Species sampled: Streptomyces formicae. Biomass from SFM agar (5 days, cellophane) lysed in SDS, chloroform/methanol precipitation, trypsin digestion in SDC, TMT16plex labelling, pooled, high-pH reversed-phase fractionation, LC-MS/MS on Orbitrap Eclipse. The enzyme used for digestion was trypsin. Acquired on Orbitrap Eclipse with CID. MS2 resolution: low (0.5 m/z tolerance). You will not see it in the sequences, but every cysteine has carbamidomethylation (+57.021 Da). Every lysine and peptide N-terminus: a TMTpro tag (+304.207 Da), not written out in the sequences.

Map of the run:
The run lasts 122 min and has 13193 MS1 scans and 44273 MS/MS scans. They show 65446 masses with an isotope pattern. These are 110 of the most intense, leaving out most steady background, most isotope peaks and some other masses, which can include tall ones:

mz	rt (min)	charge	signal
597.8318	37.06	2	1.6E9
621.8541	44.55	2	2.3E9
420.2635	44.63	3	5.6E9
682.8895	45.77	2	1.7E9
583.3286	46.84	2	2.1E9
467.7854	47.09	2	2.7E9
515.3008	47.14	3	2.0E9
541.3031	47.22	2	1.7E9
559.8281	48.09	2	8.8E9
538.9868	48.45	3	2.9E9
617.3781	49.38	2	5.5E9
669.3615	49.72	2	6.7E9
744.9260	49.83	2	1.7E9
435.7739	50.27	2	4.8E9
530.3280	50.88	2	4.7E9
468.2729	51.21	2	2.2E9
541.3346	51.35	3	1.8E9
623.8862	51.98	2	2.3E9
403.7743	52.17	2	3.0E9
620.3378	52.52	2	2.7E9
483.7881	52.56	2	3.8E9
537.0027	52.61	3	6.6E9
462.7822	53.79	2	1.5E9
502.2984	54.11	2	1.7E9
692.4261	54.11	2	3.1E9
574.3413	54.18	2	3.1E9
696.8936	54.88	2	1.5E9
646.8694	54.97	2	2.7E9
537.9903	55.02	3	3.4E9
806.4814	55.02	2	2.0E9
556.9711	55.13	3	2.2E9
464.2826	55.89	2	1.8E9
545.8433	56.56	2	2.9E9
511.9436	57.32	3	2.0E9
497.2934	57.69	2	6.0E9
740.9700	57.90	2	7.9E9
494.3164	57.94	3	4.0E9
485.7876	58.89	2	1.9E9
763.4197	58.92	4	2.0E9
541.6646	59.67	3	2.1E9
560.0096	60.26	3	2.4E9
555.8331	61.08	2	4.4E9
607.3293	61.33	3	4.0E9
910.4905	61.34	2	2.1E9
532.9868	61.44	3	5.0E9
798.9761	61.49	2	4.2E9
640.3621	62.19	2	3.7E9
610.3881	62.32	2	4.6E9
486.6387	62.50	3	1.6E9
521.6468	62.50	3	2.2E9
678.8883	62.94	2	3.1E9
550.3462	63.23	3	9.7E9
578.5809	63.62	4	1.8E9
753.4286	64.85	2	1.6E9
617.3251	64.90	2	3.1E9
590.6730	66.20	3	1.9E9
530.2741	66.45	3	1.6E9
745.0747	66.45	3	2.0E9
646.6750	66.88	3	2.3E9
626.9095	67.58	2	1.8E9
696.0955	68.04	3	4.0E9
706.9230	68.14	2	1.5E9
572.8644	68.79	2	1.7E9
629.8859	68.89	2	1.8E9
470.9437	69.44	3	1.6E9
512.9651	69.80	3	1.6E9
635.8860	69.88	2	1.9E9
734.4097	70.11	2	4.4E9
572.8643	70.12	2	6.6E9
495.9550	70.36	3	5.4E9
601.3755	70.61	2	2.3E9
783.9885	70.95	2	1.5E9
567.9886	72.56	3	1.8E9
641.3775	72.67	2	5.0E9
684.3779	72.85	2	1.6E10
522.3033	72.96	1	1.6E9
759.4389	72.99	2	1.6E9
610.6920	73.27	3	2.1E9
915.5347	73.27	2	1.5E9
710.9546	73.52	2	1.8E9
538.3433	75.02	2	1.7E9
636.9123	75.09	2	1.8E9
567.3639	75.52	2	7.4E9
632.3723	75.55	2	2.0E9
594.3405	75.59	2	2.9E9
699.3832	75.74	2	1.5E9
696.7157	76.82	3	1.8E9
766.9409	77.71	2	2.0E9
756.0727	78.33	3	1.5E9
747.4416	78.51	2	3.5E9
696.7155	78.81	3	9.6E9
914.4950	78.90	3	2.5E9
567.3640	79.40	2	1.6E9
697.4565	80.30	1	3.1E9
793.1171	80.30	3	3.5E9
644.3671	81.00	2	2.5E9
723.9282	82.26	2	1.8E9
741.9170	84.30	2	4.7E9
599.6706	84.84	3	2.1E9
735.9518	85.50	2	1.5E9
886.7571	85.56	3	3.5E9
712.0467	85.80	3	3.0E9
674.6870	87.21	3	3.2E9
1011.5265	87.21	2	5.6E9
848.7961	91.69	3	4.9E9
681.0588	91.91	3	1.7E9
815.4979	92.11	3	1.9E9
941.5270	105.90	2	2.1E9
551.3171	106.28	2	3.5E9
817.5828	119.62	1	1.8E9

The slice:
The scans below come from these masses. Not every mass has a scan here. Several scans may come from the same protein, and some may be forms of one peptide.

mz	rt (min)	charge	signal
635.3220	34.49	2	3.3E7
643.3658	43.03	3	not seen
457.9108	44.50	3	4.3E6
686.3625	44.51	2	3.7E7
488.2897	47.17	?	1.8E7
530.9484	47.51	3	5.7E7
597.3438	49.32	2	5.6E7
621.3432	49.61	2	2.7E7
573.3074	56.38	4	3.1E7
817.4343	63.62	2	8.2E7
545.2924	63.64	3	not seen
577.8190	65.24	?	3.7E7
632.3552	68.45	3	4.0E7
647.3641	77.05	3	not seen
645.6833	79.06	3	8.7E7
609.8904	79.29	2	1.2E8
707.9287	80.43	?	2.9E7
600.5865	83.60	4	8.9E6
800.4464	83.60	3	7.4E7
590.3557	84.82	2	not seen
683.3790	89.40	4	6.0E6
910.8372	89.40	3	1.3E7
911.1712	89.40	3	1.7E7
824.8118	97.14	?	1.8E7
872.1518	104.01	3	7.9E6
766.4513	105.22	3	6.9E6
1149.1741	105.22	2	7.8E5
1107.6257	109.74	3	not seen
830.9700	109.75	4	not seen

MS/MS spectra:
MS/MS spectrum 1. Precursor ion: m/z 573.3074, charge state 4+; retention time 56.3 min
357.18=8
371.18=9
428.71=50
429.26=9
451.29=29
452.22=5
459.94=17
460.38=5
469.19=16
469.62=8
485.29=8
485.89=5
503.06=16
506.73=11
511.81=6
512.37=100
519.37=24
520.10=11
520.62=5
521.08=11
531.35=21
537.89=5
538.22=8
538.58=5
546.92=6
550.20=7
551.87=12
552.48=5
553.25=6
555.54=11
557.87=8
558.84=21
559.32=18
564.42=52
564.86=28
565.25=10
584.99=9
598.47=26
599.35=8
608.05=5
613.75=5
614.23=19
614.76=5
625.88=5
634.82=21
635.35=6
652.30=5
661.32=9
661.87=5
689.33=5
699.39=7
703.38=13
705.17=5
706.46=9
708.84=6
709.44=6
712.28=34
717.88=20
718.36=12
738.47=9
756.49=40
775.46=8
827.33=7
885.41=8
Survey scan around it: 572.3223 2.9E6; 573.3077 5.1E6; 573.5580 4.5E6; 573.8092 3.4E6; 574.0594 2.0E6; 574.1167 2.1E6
Suggested sequence: none found

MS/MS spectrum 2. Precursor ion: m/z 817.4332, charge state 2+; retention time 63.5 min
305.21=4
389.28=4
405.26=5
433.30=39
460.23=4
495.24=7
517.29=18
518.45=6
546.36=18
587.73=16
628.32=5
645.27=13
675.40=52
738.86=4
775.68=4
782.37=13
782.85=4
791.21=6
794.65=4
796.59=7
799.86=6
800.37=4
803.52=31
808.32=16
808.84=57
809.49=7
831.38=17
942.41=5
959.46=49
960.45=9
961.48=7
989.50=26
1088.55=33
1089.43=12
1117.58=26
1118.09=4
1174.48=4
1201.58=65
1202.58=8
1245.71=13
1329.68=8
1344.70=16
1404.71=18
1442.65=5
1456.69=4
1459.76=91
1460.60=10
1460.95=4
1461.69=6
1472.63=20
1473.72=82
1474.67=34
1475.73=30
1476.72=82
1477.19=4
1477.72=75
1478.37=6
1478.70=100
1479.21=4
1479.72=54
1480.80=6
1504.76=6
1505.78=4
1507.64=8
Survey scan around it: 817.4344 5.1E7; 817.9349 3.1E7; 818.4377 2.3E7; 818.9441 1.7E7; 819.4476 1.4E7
Suggested sequence: QLEQWQGAVDR
Match confidence: 0.99
Protein: Ribonuclease D (KY5_6199c, A0A291QI67)
Ions assigned: 389.28: y3, 405.26: a1, 433.30: b1, 460.23: y4, 517.29: y5, 546.36: b2, 628.32: y6-NH3, 645.27: y6, 675.40: b3, 803.52: b4, 808.84: precursor-H2O++, 831.38: y7, 942.41: y8-NH3, 959.46: y8, 960.45: y8 isotope, 989.50: b5, 1088.55: y9, 1089.43: y9 isotope, 1117.58: b6, 1174.48: b7, 1201.58: y10, 1202.58: y10 isotope, 1245.71: b8, 1344.70: b9, 1442.65: b10-NH3, 1459.76: b10, 1460.60: b10 isotope

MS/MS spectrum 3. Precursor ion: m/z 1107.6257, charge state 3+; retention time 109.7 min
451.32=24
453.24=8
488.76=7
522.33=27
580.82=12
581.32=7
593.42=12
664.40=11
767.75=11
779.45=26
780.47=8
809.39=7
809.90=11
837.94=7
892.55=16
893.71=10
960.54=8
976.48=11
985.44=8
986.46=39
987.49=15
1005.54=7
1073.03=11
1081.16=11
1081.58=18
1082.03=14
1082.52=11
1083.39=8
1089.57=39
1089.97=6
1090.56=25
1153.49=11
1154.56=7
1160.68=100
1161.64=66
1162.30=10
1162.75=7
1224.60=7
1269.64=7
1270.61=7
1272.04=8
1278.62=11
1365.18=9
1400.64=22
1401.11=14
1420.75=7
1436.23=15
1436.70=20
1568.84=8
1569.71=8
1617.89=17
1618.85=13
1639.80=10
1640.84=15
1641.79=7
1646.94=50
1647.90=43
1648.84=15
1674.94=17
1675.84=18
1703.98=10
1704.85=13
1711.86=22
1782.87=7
Suggested sequence: GSGSAQLALAPYLIGPELDSALLDAAAK
Match confidence: 0.99
Protein: Putative secreted protein (KY5_0969, A0A291Q3B4)
Ions assigned: 451.32: y1, 453.24: b7++, 488.76: b8++, 522.33: y2, 580.82: b10++, 593.42: y3, 664.40: y4 or b5, 779.45: y5, 780.47: y5 isotope, 809.39: y13++, 837.94: y14++, 892.55: y6, 893.71: y6 isotope, 976.48: b8, 1005.54: y7, 1081.58: y18++, 1089.57: b9, 1160.68: b10, 1161.64: b10 isotope, 1272.04: b23++, 1278.62: y10, 1365.18: y24++ or b25++, 1400.64: b26++, 1420.75: b12, 1436.23: b27++, 1436.70: y26++, 1617.89: y13, 1618.85: y13 isotope, 1646.94: b14, 1647.90: b14 isotope, 1674.94: y14, 1675.84: y14 isotope, 1703.98: b15, 1704.85: b15 isotope

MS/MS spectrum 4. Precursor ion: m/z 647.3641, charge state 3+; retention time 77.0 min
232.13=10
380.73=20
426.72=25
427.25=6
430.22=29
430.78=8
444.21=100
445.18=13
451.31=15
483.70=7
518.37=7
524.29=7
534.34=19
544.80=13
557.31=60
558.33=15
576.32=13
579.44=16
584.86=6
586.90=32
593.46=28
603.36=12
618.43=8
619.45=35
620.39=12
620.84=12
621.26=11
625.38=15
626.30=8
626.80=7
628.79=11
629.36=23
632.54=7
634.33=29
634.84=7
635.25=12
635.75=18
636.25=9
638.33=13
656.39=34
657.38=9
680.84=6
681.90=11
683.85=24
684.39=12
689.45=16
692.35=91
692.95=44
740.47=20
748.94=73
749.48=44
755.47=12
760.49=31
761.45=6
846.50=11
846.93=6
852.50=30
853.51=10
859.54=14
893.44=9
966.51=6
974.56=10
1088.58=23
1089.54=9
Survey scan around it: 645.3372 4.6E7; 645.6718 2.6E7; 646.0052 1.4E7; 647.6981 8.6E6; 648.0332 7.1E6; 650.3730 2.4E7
Suggested sequence: ELAAAVDNPVVLPDGR
Match confidence: 0.99
Protein: Histidine ammonia-lyase (hutH, A0A291QF73)
Ions assigned: 232.13: y2, 426.72: y8++, 444.21: y4, 445.18: y4 isotope, 483.70: y9++, 544.80: b8++, 557.31: y5, 558.33: y5 isotope, 593.46: b9++, 618.43: b3, 626.80: y12++, 638.33: y6-H2O, 656.39: y6, 657.38: y6 isotope, 689.45: b4, 692.35: b11++, 748.94: b12++, 755.47: y7, 760.49: b5, 761.45: b5 isotope, 852.50: y8, 853.51: y8 isotope, 859.54: b6, 966.51: y9, 974.56: b7, 1088.58: b8, 1089.54: b8 isotope

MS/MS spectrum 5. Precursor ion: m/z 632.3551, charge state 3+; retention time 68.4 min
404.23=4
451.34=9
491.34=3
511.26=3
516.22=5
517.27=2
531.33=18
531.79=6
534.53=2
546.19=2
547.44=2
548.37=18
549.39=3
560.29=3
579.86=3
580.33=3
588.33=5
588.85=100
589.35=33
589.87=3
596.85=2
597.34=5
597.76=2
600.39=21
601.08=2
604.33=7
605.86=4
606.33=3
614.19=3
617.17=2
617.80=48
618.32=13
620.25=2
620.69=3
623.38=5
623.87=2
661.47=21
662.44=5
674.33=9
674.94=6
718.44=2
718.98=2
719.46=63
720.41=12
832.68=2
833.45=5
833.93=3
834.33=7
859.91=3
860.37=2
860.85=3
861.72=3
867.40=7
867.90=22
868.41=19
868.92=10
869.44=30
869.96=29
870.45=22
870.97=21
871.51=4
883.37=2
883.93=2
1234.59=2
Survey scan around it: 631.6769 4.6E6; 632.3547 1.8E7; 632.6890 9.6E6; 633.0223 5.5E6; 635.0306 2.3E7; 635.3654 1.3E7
Suggested sequence: WIDDREDLPK
Match confidence: 0.99
Protein: Aminopeptidase YpdF (MP-, MA-, MS-, AP-, NP-specific) (KY5_1775c, A0A291Q5N2)
Ions assigned: 451.34: y1, 491.34: b1, 531.33: y6++ or y2-NH3, 548.37: y2, 549.39: y2 isotope, 560.29: b6++, 588.85: y7++, 604.33: b2, 617.80: b7++, 661.47: y3, 662.44: y3 isotope, 674.33: b8++, 719.46: b3, 720.41: b3 isotope, 1234.59: b7

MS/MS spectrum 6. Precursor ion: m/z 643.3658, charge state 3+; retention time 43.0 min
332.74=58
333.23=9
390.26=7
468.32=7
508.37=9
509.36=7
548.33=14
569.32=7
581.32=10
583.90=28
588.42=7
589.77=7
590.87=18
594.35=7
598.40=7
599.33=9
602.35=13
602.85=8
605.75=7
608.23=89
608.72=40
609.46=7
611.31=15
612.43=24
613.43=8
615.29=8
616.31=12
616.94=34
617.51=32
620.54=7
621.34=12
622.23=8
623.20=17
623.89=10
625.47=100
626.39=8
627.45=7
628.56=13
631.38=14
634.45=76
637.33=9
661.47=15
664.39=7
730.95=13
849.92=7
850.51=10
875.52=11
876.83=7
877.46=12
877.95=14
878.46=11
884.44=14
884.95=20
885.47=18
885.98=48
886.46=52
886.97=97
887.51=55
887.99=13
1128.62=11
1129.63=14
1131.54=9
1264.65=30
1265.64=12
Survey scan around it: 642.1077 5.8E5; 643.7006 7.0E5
Suggested sequence: YIHTTASAN(+0.98)GKR
Match confidence: 0.55
Protein: methylmalonate-semialdehyde dehydrogenase (CoA acylating) (KY5_2882c, A0A291Q7Y1), if the peptide is right
Ions assigned: 332.74: y3++, 390.26: y4++, 468.32: b1, 581.32: b2, 605.75: y9++, 623.89: b9-H2O++, 637.33: precursor-H2O+++, 661.47: b10++, 664.39: y3, 730.95: y11++, 850.51: y5, 877.95: b11++, 1131.54: b8-H2O, 1264.65: b9, 1265.64: b9 isotope

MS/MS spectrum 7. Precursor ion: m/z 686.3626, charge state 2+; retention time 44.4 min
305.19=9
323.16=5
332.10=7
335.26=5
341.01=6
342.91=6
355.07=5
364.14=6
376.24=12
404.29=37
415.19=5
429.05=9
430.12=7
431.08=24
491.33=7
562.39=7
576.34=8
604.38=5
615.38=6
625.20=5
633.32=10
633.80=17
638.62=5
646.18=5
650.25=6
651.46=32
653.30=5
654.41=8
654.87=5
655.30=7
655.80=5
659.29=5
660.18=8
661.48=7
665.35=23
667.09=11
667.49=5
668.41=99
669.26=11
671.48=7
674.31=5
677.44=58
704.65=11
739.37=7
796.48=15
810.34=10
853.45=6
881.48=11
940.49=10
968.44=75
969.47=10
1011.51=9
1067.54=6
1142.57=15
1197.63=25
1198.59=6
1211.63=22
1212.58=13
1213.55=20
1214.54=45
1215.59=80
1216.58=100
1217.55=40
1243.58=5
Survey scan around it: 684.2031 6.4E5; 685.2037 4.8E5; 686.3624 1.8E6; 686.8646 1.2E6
Suggested sequence: VSAAYGSAGER
Match confidence: 0.99
Protein: methylmalonate-semialdehyde dehydrogenase (CoA acylating) (KY5_2882c, A0A291Q7Y1)
Ions assigned: 376.24: a1, 404.29: b1, 415.19: y4-NH3, 491.33: b2, 562.39: b3, 576.34: y6, 615.38: b4-H2O, 633.32: b4, 677.44: precursor-H2O++, 739.37: y7, 796.48: b5, 810.34: y8, 853.45: b6, 881.48: y9, 940.49: b7, 968.44: y10, 969.47: y10 isotope, 1011.51: b8, 1197.63: b10, 1198.59: b10 isotope

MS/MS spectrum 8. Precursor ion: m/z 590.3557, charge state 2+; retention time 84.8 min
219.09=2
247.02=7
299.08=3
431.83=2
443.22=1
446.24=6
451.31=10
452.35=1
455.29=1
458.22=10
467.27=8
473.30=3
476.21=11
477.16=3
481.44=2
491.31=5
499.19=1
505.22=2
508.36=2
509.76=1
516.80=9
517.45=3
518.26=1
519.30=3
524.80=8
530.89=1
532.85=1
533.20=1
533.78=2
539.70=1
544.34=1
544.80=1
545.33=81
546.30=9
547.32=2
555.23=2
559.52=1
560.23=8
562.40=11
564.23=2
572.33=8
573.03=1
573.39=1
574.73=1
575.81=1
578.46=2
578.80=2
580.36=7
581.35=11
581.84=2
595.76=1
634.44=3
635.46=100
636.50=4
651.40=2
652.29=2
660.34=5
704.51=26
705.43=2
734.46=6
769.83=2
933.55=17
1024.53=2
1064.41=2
Suggested sequence: no reliable match

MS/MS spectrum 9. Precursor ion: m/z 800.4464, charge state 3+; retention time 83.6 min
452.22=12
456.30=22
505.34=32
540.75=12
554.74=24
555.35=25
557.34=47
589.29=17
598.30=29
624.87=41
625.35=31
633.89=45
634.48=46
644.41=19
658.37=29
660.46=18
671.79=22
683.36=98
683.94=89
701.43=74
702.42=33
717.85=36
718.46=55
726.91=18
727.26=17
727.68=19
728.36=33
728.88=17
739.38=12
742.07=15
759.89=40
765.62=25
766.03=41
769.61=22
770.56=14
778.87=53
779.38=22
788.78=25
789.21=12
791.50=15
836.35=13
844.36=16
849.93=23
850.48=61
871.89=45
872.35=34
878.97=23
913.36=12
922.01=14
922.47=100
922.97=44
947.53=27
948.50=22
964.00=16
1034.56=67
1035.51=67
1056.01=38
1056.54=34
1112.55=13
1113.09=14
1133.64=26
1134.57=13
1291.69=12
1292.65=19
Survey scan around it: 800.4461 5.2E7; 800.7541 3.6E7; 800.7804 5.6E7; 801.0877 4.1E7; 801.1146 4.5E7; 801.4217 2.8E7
Suggested sequence: LLEHPDVSAVSFVGSTPIAR
Match confidence: 0.99
Protein: methylmalonate-semialdehyde dehydrogenase (CoA acylating) (KY5_2882c, A0A291Q7Y1)
Ions assigned: 456.30: y4, 505.34: b6++, 554.74: b7++, 557.34: y5, 598.30: b8++, 633.89: b9++, 644.41: y6, 660.46: b3, 683.36: b10++, 701.43: y7, 702.42: y7 isotope, 726.91: b11++, 779.38: b4-H2O, 791.50: b12-H2O++, 849.93: b13++, 878.97: b14++, 922.47: b15++, 947.53: y9, 1034.56: y10, 1113.09: b19++, 1133.64: y11, 1134.57: y11 isotope, 1291.69: y13

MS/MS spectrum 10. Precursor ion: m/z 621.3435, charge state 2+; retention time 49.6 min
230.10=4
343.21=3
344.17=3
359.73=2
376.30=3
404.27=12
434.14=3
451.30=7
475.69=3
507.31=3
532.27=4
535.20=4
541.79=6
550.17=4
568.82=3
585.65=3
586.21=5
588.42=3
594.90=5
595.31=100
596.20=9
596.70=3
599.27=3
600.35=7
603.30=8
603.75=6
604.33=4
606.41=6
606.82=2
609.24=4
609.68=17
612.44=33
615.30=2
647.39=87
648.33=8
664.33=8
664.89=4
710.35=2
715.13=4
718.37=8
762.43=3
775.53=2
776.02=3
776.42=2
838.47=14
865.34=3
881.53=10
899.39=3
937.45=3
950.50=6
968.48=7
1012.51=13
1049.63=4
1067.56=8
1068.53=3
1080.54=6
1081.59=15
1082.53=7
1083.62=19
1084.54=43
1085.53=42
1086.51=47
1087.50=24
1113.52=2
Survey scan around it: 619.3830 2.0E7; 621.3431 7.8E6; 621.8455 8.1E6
Suggested sequence: VQDAYSVR
Match confidence: 0.99
Protein: Histidine ammonia-lyase (hutH, A0A291QF73)
Ions assigned: 343.21: y3-H2O, 376.30: a1, 404.27: b1, 507.31: y4-NH3, 532.27: b2, 595.31: y5, 596.20: y5 isotope, 612.44: precursor-H2O++, 647.39: b3, 648.33: b3 isotope, 710.35: y6, 718.37: b4, 838.47: y7, 881.53: b5, 950.50: b6-H2O, 968.48: b6, 1049.63: b7-H2O, 1067.56: b7, 1068.53: b7 isotope

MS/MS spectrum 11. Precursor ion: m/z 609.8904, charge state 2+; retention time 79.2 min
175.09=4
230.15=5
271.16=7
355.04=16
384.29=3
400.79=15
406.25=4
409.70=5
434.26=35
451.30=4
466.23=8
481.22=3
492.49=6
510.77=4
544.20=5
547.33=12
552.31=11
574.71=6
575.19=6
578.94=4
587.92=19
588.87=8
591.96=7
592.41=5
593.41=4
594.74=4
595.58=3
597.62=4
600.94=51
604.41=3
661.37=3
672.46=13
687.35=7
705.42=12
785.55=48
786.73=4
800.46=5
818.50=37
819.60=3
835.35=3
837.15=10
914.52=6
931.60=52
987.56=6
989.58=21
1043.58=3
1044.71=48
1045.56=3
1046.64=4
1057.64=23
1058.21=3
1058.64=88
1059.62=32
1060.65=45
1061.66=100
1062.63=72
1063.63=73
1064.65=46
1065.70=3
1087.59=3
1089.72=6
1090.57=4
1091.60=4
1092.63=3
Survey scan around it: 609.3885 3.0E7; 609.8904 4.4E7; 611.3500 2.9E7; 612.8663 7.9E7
Suggested sequence: EIGTLLIR
Match confidence: 0.95
Protein: Aminopeptidase YpdF (MP-, MA-, MS-, AP-, NP-specific) (KY5_1775c, A0A291Q5N2)
Ions assigned: 175.09: y1, 271.16: y2-NH3, 406.25: a1, 434.26: b1, 547.33: b2, 600.94: precursor-H2O++, 604.41: b3, 672.46: y6, 687.35: b4-H2O, 705.42: b4, 785.55: y7, 786.73: y7 isotope, 800.46: b5-H2O, 818.50: b5, 819.60: b5 isotope, 931.60: b6, 1044.71: b7, 1045.56: b7 isotope

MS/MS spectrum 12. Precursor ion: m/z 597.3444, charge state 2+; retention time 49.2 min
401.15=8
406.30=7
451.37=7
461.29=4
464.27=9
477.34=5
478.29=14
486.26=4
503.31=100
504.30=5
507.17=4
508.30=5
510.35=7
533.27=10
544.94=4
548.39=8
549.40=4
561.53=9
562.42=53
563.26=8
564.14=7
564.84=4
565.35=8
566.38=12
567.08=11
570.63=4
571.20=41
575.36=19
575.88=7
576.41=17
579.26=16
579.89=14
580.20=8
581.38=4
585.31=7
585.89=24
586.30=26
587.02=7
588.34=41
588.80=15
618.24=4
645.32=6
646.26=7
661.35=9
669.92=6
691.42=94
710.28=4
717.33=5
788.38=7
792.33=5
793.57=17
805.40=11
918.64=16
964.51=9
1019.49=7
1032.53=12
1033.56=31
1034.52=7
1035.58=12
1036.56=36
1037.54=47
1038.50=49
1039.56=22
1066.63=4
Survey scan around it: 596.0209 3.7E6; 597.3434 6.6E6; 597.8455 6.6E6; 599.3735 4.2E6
Suggested sequence: TAVDNLTR
Match confidence: 0.99
Protein: Histidine ammonia-lyase (hutH, A0A291QF73)
Ions assigned: 406.30: b1, 477.34: b2, 486.26: y4-NH3, 503.31: y4, 504.30: y4 isotope, 548.39: a3, 576.41: b3, 588.34: precursor-H2O++, 691.42: b4, 717.33: y6, 805.40: b5, 918.64: b6, 1019.49: b7

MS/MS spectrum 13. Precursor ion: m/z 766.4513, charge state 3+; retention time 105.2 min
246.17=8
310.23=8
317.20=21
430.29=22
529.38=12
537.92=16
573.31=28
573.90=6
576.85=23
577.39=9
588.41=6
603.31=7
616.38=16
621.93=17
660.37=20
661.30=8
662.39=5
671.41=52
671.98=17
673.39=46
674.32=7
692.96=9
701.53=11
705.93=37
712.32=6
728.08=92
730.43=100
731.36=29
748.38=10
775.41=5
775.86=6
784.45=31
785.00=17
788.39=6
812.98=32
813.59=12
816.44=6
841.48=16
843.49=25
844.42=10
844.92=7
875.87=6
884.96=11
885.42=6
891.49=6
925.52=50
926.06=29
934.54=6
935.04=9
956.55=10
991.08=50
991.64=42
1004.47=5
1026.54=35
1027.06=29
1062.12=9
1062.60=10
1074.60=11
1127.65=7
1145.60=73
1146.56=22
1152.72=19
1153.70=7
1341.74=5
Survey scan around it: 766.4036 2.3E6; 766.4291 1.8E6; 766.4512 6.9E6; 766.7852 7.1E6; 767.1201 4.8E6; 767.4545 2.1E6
Suggested sequence: LGLLDEEAPVLLGGSVLAAR
Match confidence: 0.99
Protein: N-acetylglucosamine kinase of eukaryotic type (KY5_2804, A0A291Q869)
Ions assigned: 246.17: y2, 317.20: y3, 430.29: y4, 529.38: y5, 537.92: b7++, 573.31: b8++, 576.85: y12++, 588.41: b3, 603.31: y13-H2O++, 616.38: y6, 621.93: b9++, 671.41: b10++, 673.39: y7, 674.32: y7 isotope, 701.53: b4, 712.32: y8-H2O, 728.08: b11++, 730.43: y8, 731.36: y8 isotope, 775.41: b12-H2O++, 784.45: b12++, 812.98: b13++, 816.44: b5, 841.48: b14++, 843.49: y9, 844.42: y9 isotope, 884.96: b15++, 925.52: b16-H2O++, 935.04: b16++, 956.55: y10, 991.08: b17++, 1026.54: b18++, 1062.60: b19++, 1074.60: b7, 1127.65: b8-H2O, 1145.60: b8, 1146.56: b8 isotope, 1152.72: y12, 1153.70: y12 isotope, 1341.74: b10

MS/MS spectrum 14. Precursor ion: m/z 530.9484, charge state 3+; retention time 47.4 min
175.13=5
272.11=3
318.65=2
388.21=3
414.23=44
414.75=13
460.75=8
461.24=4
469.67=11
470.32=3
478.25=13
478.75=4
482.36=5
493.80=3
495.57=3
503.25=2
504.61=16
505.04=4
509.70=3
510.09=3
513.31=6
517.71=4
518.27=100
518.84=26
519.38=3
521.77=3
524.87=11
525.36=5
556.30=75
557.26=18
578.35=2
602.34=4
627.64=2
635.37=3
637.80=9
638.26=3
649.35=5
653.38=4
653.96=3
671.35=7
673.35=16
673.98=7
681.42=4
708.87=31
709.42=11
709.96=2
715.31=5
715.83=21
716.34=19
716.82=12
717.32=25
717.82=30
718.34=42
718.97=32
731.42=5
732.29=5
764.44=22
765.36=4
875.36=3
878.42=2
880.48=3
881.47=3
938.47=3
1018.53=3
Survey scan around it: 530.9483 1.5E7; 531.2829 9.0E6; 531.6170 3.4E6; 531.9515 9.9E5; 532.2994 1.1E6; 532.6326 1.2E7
Suggested sequence: SWADRDPAAAAR
Match confidence: 0.99
Protein: Ribonuclease D (KY5_6199c, A0A291QI67)
Ions assigned: 175.13: y1, 388.21: y4, 414.23: y8++, 460.75: b5++, 518.27: b6++, 556.30: y6, 557.26: y6 isotope, 578.35: b2, 602.34: b8++, 637.80: b9++, 649.35: b3, 671.35: y7, 673.35: b10++, 708.87: b11++, 764.44: b4, 765.36: b4 isotope

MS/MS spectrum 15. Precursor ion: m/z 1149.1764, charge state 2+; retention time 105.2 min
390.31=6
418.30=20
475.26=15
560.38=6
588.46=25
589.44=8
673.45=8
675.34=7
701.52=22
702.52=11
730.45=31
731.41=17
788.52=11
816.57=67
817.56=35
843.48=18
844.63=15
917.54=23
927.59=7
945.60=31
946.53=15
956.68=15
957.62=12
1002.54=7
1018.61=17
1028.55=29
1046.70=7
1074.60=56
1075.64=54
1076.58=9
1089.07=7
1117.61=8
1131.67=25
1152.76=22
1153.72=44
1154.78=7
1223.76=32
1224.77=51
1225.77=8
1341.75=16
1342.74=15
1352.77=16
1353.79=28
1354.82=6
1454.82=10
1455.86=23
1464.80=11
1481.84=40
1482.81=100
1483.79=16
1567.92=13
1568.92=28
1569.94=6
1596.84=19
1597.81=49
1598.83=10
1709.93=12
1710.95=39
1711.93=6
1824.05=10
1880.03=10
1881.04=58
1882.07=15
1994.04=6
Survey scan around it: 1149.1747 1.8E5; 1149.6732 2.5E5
The same neutral mass as scan 13, in a different charge state and at about the same time. Recurring here: scan 13's b5, b7, b10, y7, y8, y9, y10 and y12.
Suggested sequence: LGLLDEEAPVLLGGSVLAAR
Match confidence: 0.99
Protein: N-acetylglucosamine kinase of eukaryotic type (KY5_2804, A0A291Q869)
Ions assigned: 390.31: a1, 418.30: b1, 475.26: b2, 560.38: a3, 588.46: b3, 589.44: b3 isotope, 673.45: y7, 701.52: b4, 702.52: b4 isotope, 730.45: y8, 731.41: y8 isotope, 788.52: a5, 816.57: b5, 817.56: b5 isotope, 843.48: y9, 917.54: a6, 927.59: b6-H2O, 945.60: b6, 946.53: b6 isotope, 956.68: y10, 1046.70: a7, 1074.60: b7, 1117.61: a8, 1152.76: y12, 1223.76: y13, 1224.77: b9-H2O, 1225.77: b9-H2O isotope, 1341.75: b10, 1342.74: b10 isotope, 1352.77: y14, 1454.82: b11, 1464.80: y15-NH3, 1481.84: y15, 1567.92: b12, 1596.84: y16, 1709.93: y17, 1880.03: y19

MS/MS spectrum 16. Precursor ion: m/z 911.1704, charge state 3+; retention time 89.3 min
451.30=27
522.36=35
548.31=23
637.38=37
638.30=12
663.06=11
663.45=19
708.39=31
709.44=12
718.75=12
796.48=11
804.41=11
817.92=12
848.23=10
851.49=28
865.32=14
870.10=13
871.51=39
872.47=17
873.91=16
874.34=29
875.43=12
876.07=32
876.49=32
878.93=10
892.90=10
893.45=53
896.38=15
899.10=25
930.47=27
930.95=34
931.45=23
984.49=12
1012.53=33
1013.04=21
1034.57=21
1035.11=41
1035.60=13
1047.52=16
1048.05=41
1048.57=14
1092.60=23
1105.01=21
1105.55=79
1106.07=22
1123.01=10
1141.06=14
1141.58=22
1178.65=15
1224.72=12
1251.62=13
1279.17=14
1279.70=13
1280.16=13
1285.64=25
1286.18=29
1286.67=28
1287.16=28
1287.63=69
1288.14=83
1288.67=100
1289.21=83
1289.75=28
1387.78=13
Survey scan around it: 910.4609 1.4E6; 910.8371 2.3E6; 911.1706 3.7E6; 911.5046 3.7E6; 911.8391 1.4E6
Suggested sequence: AGDDSARPTIFPTLLYADAK as its M+1 isotope
Match confidence: 0.99
Protein: Glyoxalase family protein (KY5_1760, A0A291Q5G6)
Ions assigned: 451.30: y1, 522.36: y2, 548.31: b3, 637.38: y3, 638.30: y3 isotope, 663.45: b4, 708.39: y4, 709.44: y4 isotope, 817.92: b13++, 871.51: y5, 872.47: y5 isotope, 873.91: b14++, 930.95: b15++, 984.49: y6, 1012.53: b16++, 1034.57: y16++, 1048.05: b17++, 1092.60: y17++, 1105.55: b18++, 1288.67: b10

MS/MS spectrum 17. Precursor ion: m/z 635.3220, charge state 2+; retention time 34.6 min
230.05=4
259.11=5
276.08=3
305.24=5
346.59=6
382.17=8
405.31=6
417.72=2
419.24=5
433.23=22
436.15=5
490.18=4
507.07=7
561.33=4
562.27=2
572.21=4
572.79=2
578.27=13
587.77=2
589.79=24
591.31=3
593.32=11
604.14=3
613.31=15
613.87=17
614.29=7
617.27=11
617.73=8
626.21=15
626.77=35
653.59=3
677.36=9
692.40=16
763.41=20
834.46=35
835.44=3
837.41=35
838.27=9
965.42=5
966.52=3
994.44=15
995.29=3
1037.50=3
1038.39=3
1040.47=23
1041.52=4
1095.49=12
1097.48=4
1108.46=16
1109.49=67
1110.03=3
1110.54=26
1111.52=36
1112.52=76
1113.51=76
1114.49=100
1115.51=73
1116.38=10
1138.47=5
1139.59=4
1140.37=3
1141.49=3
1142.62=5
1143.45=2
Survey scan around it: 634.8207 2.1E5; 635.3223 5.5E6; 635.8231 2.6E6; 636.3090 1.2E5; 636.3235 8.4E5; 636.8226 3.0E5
Suggested sequence: QCVAACTR
Match confidence: 0.99
Protein: Mycothiol-dependent maleylpyruvate isomerase metal-binding domain-containing protein (KY5_3890c, A0A291QBG1)
Ions assigned: 259.11: y2-NH3, 276.08: y2, 405.31: a1, 433.23: b1, 436.15: y3, 490.18: y4-NH3, 561.33: y5-NH3, 578.27: y5, 593.32: b2, 626.77: precursor-H2O++, 677.36: y6, 692.40: b3, 763.41: b4, 834.46: b5, 835.44: b5 isotope, 837.41: y7, 838.27: y7 isotope, 994.44: b6, 995.29: b6 isotope, 1095.49: b7

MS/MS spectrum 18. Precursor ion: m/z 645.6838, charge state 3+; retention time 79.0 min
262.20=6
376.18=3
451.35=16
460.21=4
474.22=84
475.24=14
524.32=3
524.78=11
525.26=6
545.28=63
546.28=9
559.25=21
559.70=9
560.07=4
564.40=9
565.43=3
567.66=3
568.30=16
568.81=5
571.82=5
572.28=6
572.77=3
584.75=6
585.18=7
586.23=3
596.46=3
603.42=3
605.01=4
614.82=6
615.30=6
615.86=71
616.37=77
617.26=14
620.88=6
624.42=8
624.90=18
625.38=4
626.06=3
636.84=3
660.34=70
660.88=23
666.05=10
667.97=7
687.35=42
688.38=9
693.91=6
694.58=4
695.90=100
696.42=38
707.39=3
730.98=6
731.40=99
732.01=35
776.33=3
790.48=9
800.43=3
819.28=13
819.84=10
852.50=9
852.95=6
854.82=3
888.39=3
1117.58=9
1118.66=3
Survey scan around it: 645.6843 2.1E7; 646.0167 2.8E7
Suggested sequence: TLTGIEESLAAAPDSR
Match confidence: 0.99
Protein: Mycothiol-dependent maleylpyruvate isomerase metal-binding domain-containing protein (KY5_3890c, A0A291QBG1)
Ions assigned: 262.20: y2, 474.22: y4, 475.24: y4 isotope, 524.78: b7++, 545.28: y5, 546.28: y5 isotope, 559.25: b8-H2O++, 564.40: y11-H2O++, 568.30: b8++, 615.86: b9-H2O++, 616.37: y6, 617.26: y6 isotope, 624.90: b9++, 660.34: b10++, 687.35: y7, 688.38: y7 isotope, 695.90: b11++, 731.40: b12++, 790.48: b5, 800.43: y8, 1117.58: b8-H2O, 1118.66: b8-H2O isotope

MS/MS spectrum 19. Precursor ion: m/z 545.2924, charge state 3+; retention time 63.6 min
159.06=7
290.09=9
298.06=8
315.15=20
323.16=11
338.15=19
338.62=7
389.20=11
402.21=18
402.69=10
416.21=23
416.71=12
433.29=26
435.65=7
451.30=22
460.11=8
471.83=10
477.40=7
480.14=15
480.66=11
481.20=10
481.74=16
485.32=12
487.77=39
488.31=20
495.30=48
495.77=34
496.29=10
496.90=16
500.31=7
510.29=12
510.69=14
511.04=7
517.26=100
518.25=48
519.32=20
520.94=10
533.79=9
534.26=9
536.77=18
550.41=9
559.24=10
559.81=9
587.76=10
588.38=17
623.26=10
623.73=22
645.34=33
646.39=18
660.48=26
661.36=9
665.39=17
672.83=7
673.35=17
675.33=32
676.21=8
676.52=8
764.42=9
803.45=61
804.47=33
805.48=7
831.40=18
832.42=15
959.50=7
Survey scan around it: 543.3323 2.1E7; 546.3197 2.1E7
Same neutral mass as scan 2, at another charge and at about the same time. The peaks in common include scan 2's b3, b4, y3, y4, y5, y6, y7 and y8.
Suggested sequence: QLEQWQGAVDR
Match confidence: 0.99
Protein: Ribonuclease D (KY5_6199c, A0A291QI67)
Ions assigned: 159.06: imm W, 290.09: y2, 323.16: y6++, 389.20: y3, 416.21: y7++, 433.29: b1, 460.11: y4, 480.14: y8++, 495.30: b5++, 500.31: y5-NH3, 517.26: y5, 550.41: b6-H2O++, 559.24: b6++, 587.76: b7++, 623.26: b8++, 645.34: y6, 673.35: b9++, 675.33: b3, 676.21: b3 isotope, 803.45: b4, 804.47: b4 isotope, 831.40: y7, 959.50: y8

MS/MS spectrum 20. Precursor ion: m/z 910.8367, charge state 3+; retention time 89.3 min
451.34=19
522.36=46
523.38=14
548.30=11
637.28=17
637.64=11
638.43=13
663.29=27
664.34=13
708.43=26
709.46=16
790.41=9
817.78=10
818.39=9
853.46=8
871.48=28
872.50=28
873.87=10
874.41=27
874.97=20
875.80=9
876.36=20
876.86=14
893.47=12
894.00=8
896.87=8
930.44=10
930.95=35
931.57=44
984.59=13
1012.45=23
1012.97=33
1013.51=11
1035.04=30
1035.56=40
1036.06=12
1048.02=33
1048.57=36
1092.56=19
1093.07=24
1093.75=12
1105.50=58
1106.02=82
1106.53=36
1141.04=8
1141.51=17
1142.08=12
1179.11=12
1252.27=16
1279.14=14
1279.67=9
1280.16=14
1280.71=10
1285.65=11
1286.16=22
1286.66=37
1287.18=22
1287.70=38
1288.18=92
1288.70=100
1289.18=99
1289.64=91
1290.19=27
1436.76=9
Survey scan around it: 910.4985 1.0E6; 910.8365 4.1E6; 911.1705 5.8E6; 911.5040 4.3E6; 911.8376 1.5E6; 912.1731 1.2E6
Suggested sequence: AGDDSARPTIFPTLLYADAK
Match confidence: 0.99
Protein: Glyoxalase family protein (KY5_1760, A0A291Q5G6)
Ions assigned: 451.34: y1, 522.36: y2, 523.38: y2 isotope, 548.30: b3, 637.64: y14+++, 663.29: b4, 664.34: b4 isotope, 708.43: y4, 817.78: b13++, 853.46: y5-H2O, 871.48: y5, 873.87: b14++, 930.95: b15++, 984.59: y6, 1048.02: b17++, 1092.56: y17++, 1105.50: b18++, 1288.70: b10

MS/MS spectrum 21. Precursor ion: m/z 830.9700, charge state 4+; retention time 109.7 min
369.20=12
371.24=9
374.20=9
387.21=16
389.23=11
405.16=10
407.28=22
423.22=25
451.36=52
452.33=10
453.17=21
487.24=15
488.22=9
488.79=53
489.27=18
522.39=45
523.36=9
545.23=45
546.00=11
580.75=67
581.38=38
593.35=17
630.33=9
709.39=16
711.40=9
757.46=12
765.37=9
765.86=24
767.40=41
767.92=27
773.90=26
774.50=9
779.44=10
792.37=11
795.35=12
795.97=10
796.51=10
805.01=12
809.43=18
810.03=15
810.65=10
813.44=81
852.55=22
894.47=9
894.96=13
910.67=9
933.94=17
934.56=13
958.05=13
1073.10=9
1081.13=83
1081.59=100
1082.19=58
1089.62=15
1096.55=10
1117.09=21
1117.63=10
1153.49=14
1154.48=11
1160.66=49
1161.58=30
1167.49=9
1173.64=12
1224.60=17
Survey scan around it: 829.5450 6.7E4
The same neutral mass as scan 3, in a different charge state and at about the same time. The peaks in common include that scan's b8++, b9, b10, y1, y2, y5, y13++ and y18++.
Suggested sequence: GSGSAQLALAPYLIGPELDSALLDAAAK
Match confidence: 0.90
Protein: Putative secreted protein (KY5_0969, A0A291Q3B4)
Ions assigned: 451.36: y1, 452.33: y1 isotope, 488.79: b8++, 522.39: y2, 523.36: y2 isotope, 593.35: b4 or y3, 779.44: y5, 792.37: b6, 809.43: y13++, 852.55: b15++, 894.47: y15++, 1081.59: y18++, 1089.62: b9, 1160.66: b10, 1161.58: b10 isotope

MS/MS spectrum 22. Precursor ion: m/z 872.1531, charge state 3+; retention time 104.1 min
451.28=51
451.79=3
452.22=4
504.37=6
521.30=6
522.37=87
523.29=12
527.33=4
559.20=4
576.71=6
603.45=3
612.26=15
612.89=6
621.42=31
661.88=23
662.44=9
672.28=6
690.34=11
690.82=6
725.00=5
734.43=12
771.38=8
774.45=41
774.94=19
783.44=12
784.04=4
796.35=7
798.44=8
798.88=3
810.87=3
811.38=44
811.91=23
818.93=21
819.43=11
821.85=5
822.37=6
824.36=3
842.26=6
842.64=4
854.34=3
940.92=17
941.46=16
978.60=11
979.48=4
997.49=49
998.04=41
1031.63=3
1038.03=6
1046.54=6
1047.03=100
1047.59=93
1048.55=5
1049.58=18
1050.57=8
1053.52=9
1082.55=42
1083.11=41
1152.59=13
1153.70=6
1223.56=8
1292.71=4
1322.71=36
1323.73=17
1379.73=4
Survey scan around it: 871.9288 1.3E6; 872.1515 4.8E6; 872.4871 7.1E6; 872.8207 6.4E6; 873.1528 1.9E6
Suggested sequence: CM(+15.99)AISAVVAVGSVADELVAK
Match confidence: 0.99
Protein: methylmalonate-semialdehyde dehydrogenase (CoA acylating) (KY5_2882c, A0A291Q7Y1)
Ions assigned: 451.28: y1, 504.37: y2-H2O, 522.37: y2, 523.29: y2 isotope, 603.45: y3-H2O, 612.26: b2, 621.42: y3, 661.88: b10++, 690.34: b11++, 725.00: b12-H2O++, 734.43: y4, 774.45: b13-H2O++, 783.44: b13++, 796.35: b4, 818.93: b14++, 940.92: b16++, 978.60: y6, 979.48: y6 isotope, 997.49: b17++, 1031.63: y7-H2O, 1038.03: b18-H2O++, 1047.03: b18++, 1049.58: y7, 1050.57: y7 isotope, 1053.52: b7, 1082.55: b19++, 1152.59: b8, 1153.70: b8 isotope, 1223.56: b9, 1292.71: y10, 1322.71: b10, 1323.73: b10 isotope, 1379.73: b11

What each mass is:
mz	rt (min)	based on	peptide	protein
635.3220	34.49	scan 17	QCVAACTR	Mycothiol-dependent maleylpyruvate isomerase metal-binding domain-containing protein (A0A291QBG1)
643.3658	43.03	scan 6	YIHTTASAN(+0.98)GKR (uncertain)	methylmalonate-semialdehyde dehydrogenase (CoA acylating) (A0A291Q7Y1), if the peptide is right
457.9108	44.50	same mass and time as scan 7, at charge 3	VSAAYGSAGER	methylmalonate-semialdehyde dehydrogenase (CoA acylating) (A0A291Q7Y1)
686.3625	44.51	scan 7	VSAAYGSAGER	methylmalonate-semialdehyde dehydrogenase (CoA acylating) (A0A291Q7Y1)
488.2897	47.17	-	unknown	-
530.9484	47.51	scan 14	SWADRDPAAAAR	Ribonuclease D (A0A291QI67)
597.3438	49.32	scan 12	TAVDNLTR	hutH
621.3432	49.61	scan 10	VQDAYSVR	hutH
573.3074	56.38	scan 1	unknown	-
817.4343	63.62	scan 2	QLEQWQGAVDR	Ribonuclease D (A0A291QI67)
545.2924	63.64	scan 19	QLEQWQGAVDR	Ribonuclease D (A0A291QI67)
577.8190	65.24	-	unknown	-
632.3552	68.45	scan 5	WIDDREDLPK	Aminopeptidase YpdF (MP-, MA-, MS-, AP-, NP-specific) (A0A291Q5N2)
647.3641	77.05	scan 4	ELAAAVDNPVVLPDGR	hutH
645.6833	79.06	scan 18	TLTGIEESLAAAPDSR	Mycothiol-dependent maleylpyruvate isomerase metal-binding domain-containing protein (A0A291QBG1)
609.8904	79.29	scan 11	EIGTLLIR	Aminopeptidase YpdF (MP-, MA-, MS-, AP-, NP-specific) (A0A291Q5N2)
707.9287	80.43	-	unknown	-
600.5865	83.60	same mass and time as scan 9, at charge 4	LLEHPDVSAVSFVGSTPIAR	methylmalonate-semialdehyde dehydrogenase (CoA acylating) (A0A291Q7Y1)
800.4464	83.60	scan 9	LLEHPDVSAVSFVGSTPIAR	methylmalonate-semialdehyde dehydrogenase (CoA acylating) (A0A291Q7Y1)
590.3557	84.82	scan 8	unknown	-
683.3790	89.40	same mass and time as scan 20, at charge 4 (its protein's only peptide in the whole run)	AGDDSARPTIFPTLLYADAK	Glyoxalase family protein (A0A291Q5G6) (rests on one peptide)
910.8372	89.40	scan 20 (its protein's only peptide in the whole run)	AGDDSARPTIFPTLLYADAK	Glyoxalase family protein (A0A291Q5G6) (rests on one peptide)
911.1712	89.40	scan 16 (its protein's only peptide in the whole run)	AGDDSARPTIFPTLLYADAK as its M+1 isotope	Glyoxalase family protein (A0A291Q5G6) (rests on one peptide)
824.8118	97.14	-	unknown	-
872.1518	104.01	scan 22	CM(+15.99)AISAVVAVGSVADELVAK	methylmalonate-semialdehyde dehydrogenase (CoA acylating) (A0A291Q7Y1)
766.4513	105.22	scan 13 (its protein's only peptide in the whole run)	LGLLDEEAPVLLGGSVLAAR	N-acetylglucosamine kinase of eukaryotic type (A0A291Q869) (rests on one peptide)
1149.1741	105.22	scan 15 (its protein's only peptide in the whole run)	LGLLDEEAPVLLGGSVLAAR	N-acetylglucosamine kinase of eukaryotic type (A0A291Q869) (rests on one peptide)
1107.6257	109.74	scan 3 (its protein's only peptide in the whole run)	GSGSAQLALAPYLIGPELDSALLDAAAK	Putative secreted protein (A0A291Q3B4) (rests on one peptide)
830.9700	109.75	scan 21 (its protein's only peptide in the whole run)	GSGSAQLALAPYLIGPELDSALLDAAAK	Putative secreted protein (A0A291Q3B4) (rests on one peptide)

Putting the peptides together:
- Scans 2, 14 and 19: 2 peptides of Ribonuclease D (KY5_6199c, A0A291QI67). These scans cover residues 310-320 and 344-355 of its 426 residues.
- Scans 4, 10 and 12: 3 peptides of Histidine ammonia-lyase (hutH, A0A291QF73). These scans cover residues 295-302, 325-340 and 448-455 of its 529 residues.
- Scans 5 and 11: 2 peptides of Aminopeptidase YpdF (MP-, MA-, MS-, AP-, NP-specific) (KY5_1775c, A0A291Q5N2). These scans cover residues 84-91 and 101-110 of its 365 residues.
- Scans 7, 9 and 22: 3 peptides of methylmalonate-semialdehyde dehydrogenase (CoA acylating) (KY5_2882c, A0A291Q7Y1). These scans cover residues 213-232 and 271-301 of its 500 residues. Scan 6 may belong here too.
- Scans 17 and 18: 2 peptides of Mycothiol-dependent maleylpyruvate isomerase metal-binding domain-containing protein (KY5_3890c, A0A291QBG1). These scans cover residues 116-131 and 174-181 of its 266 residues.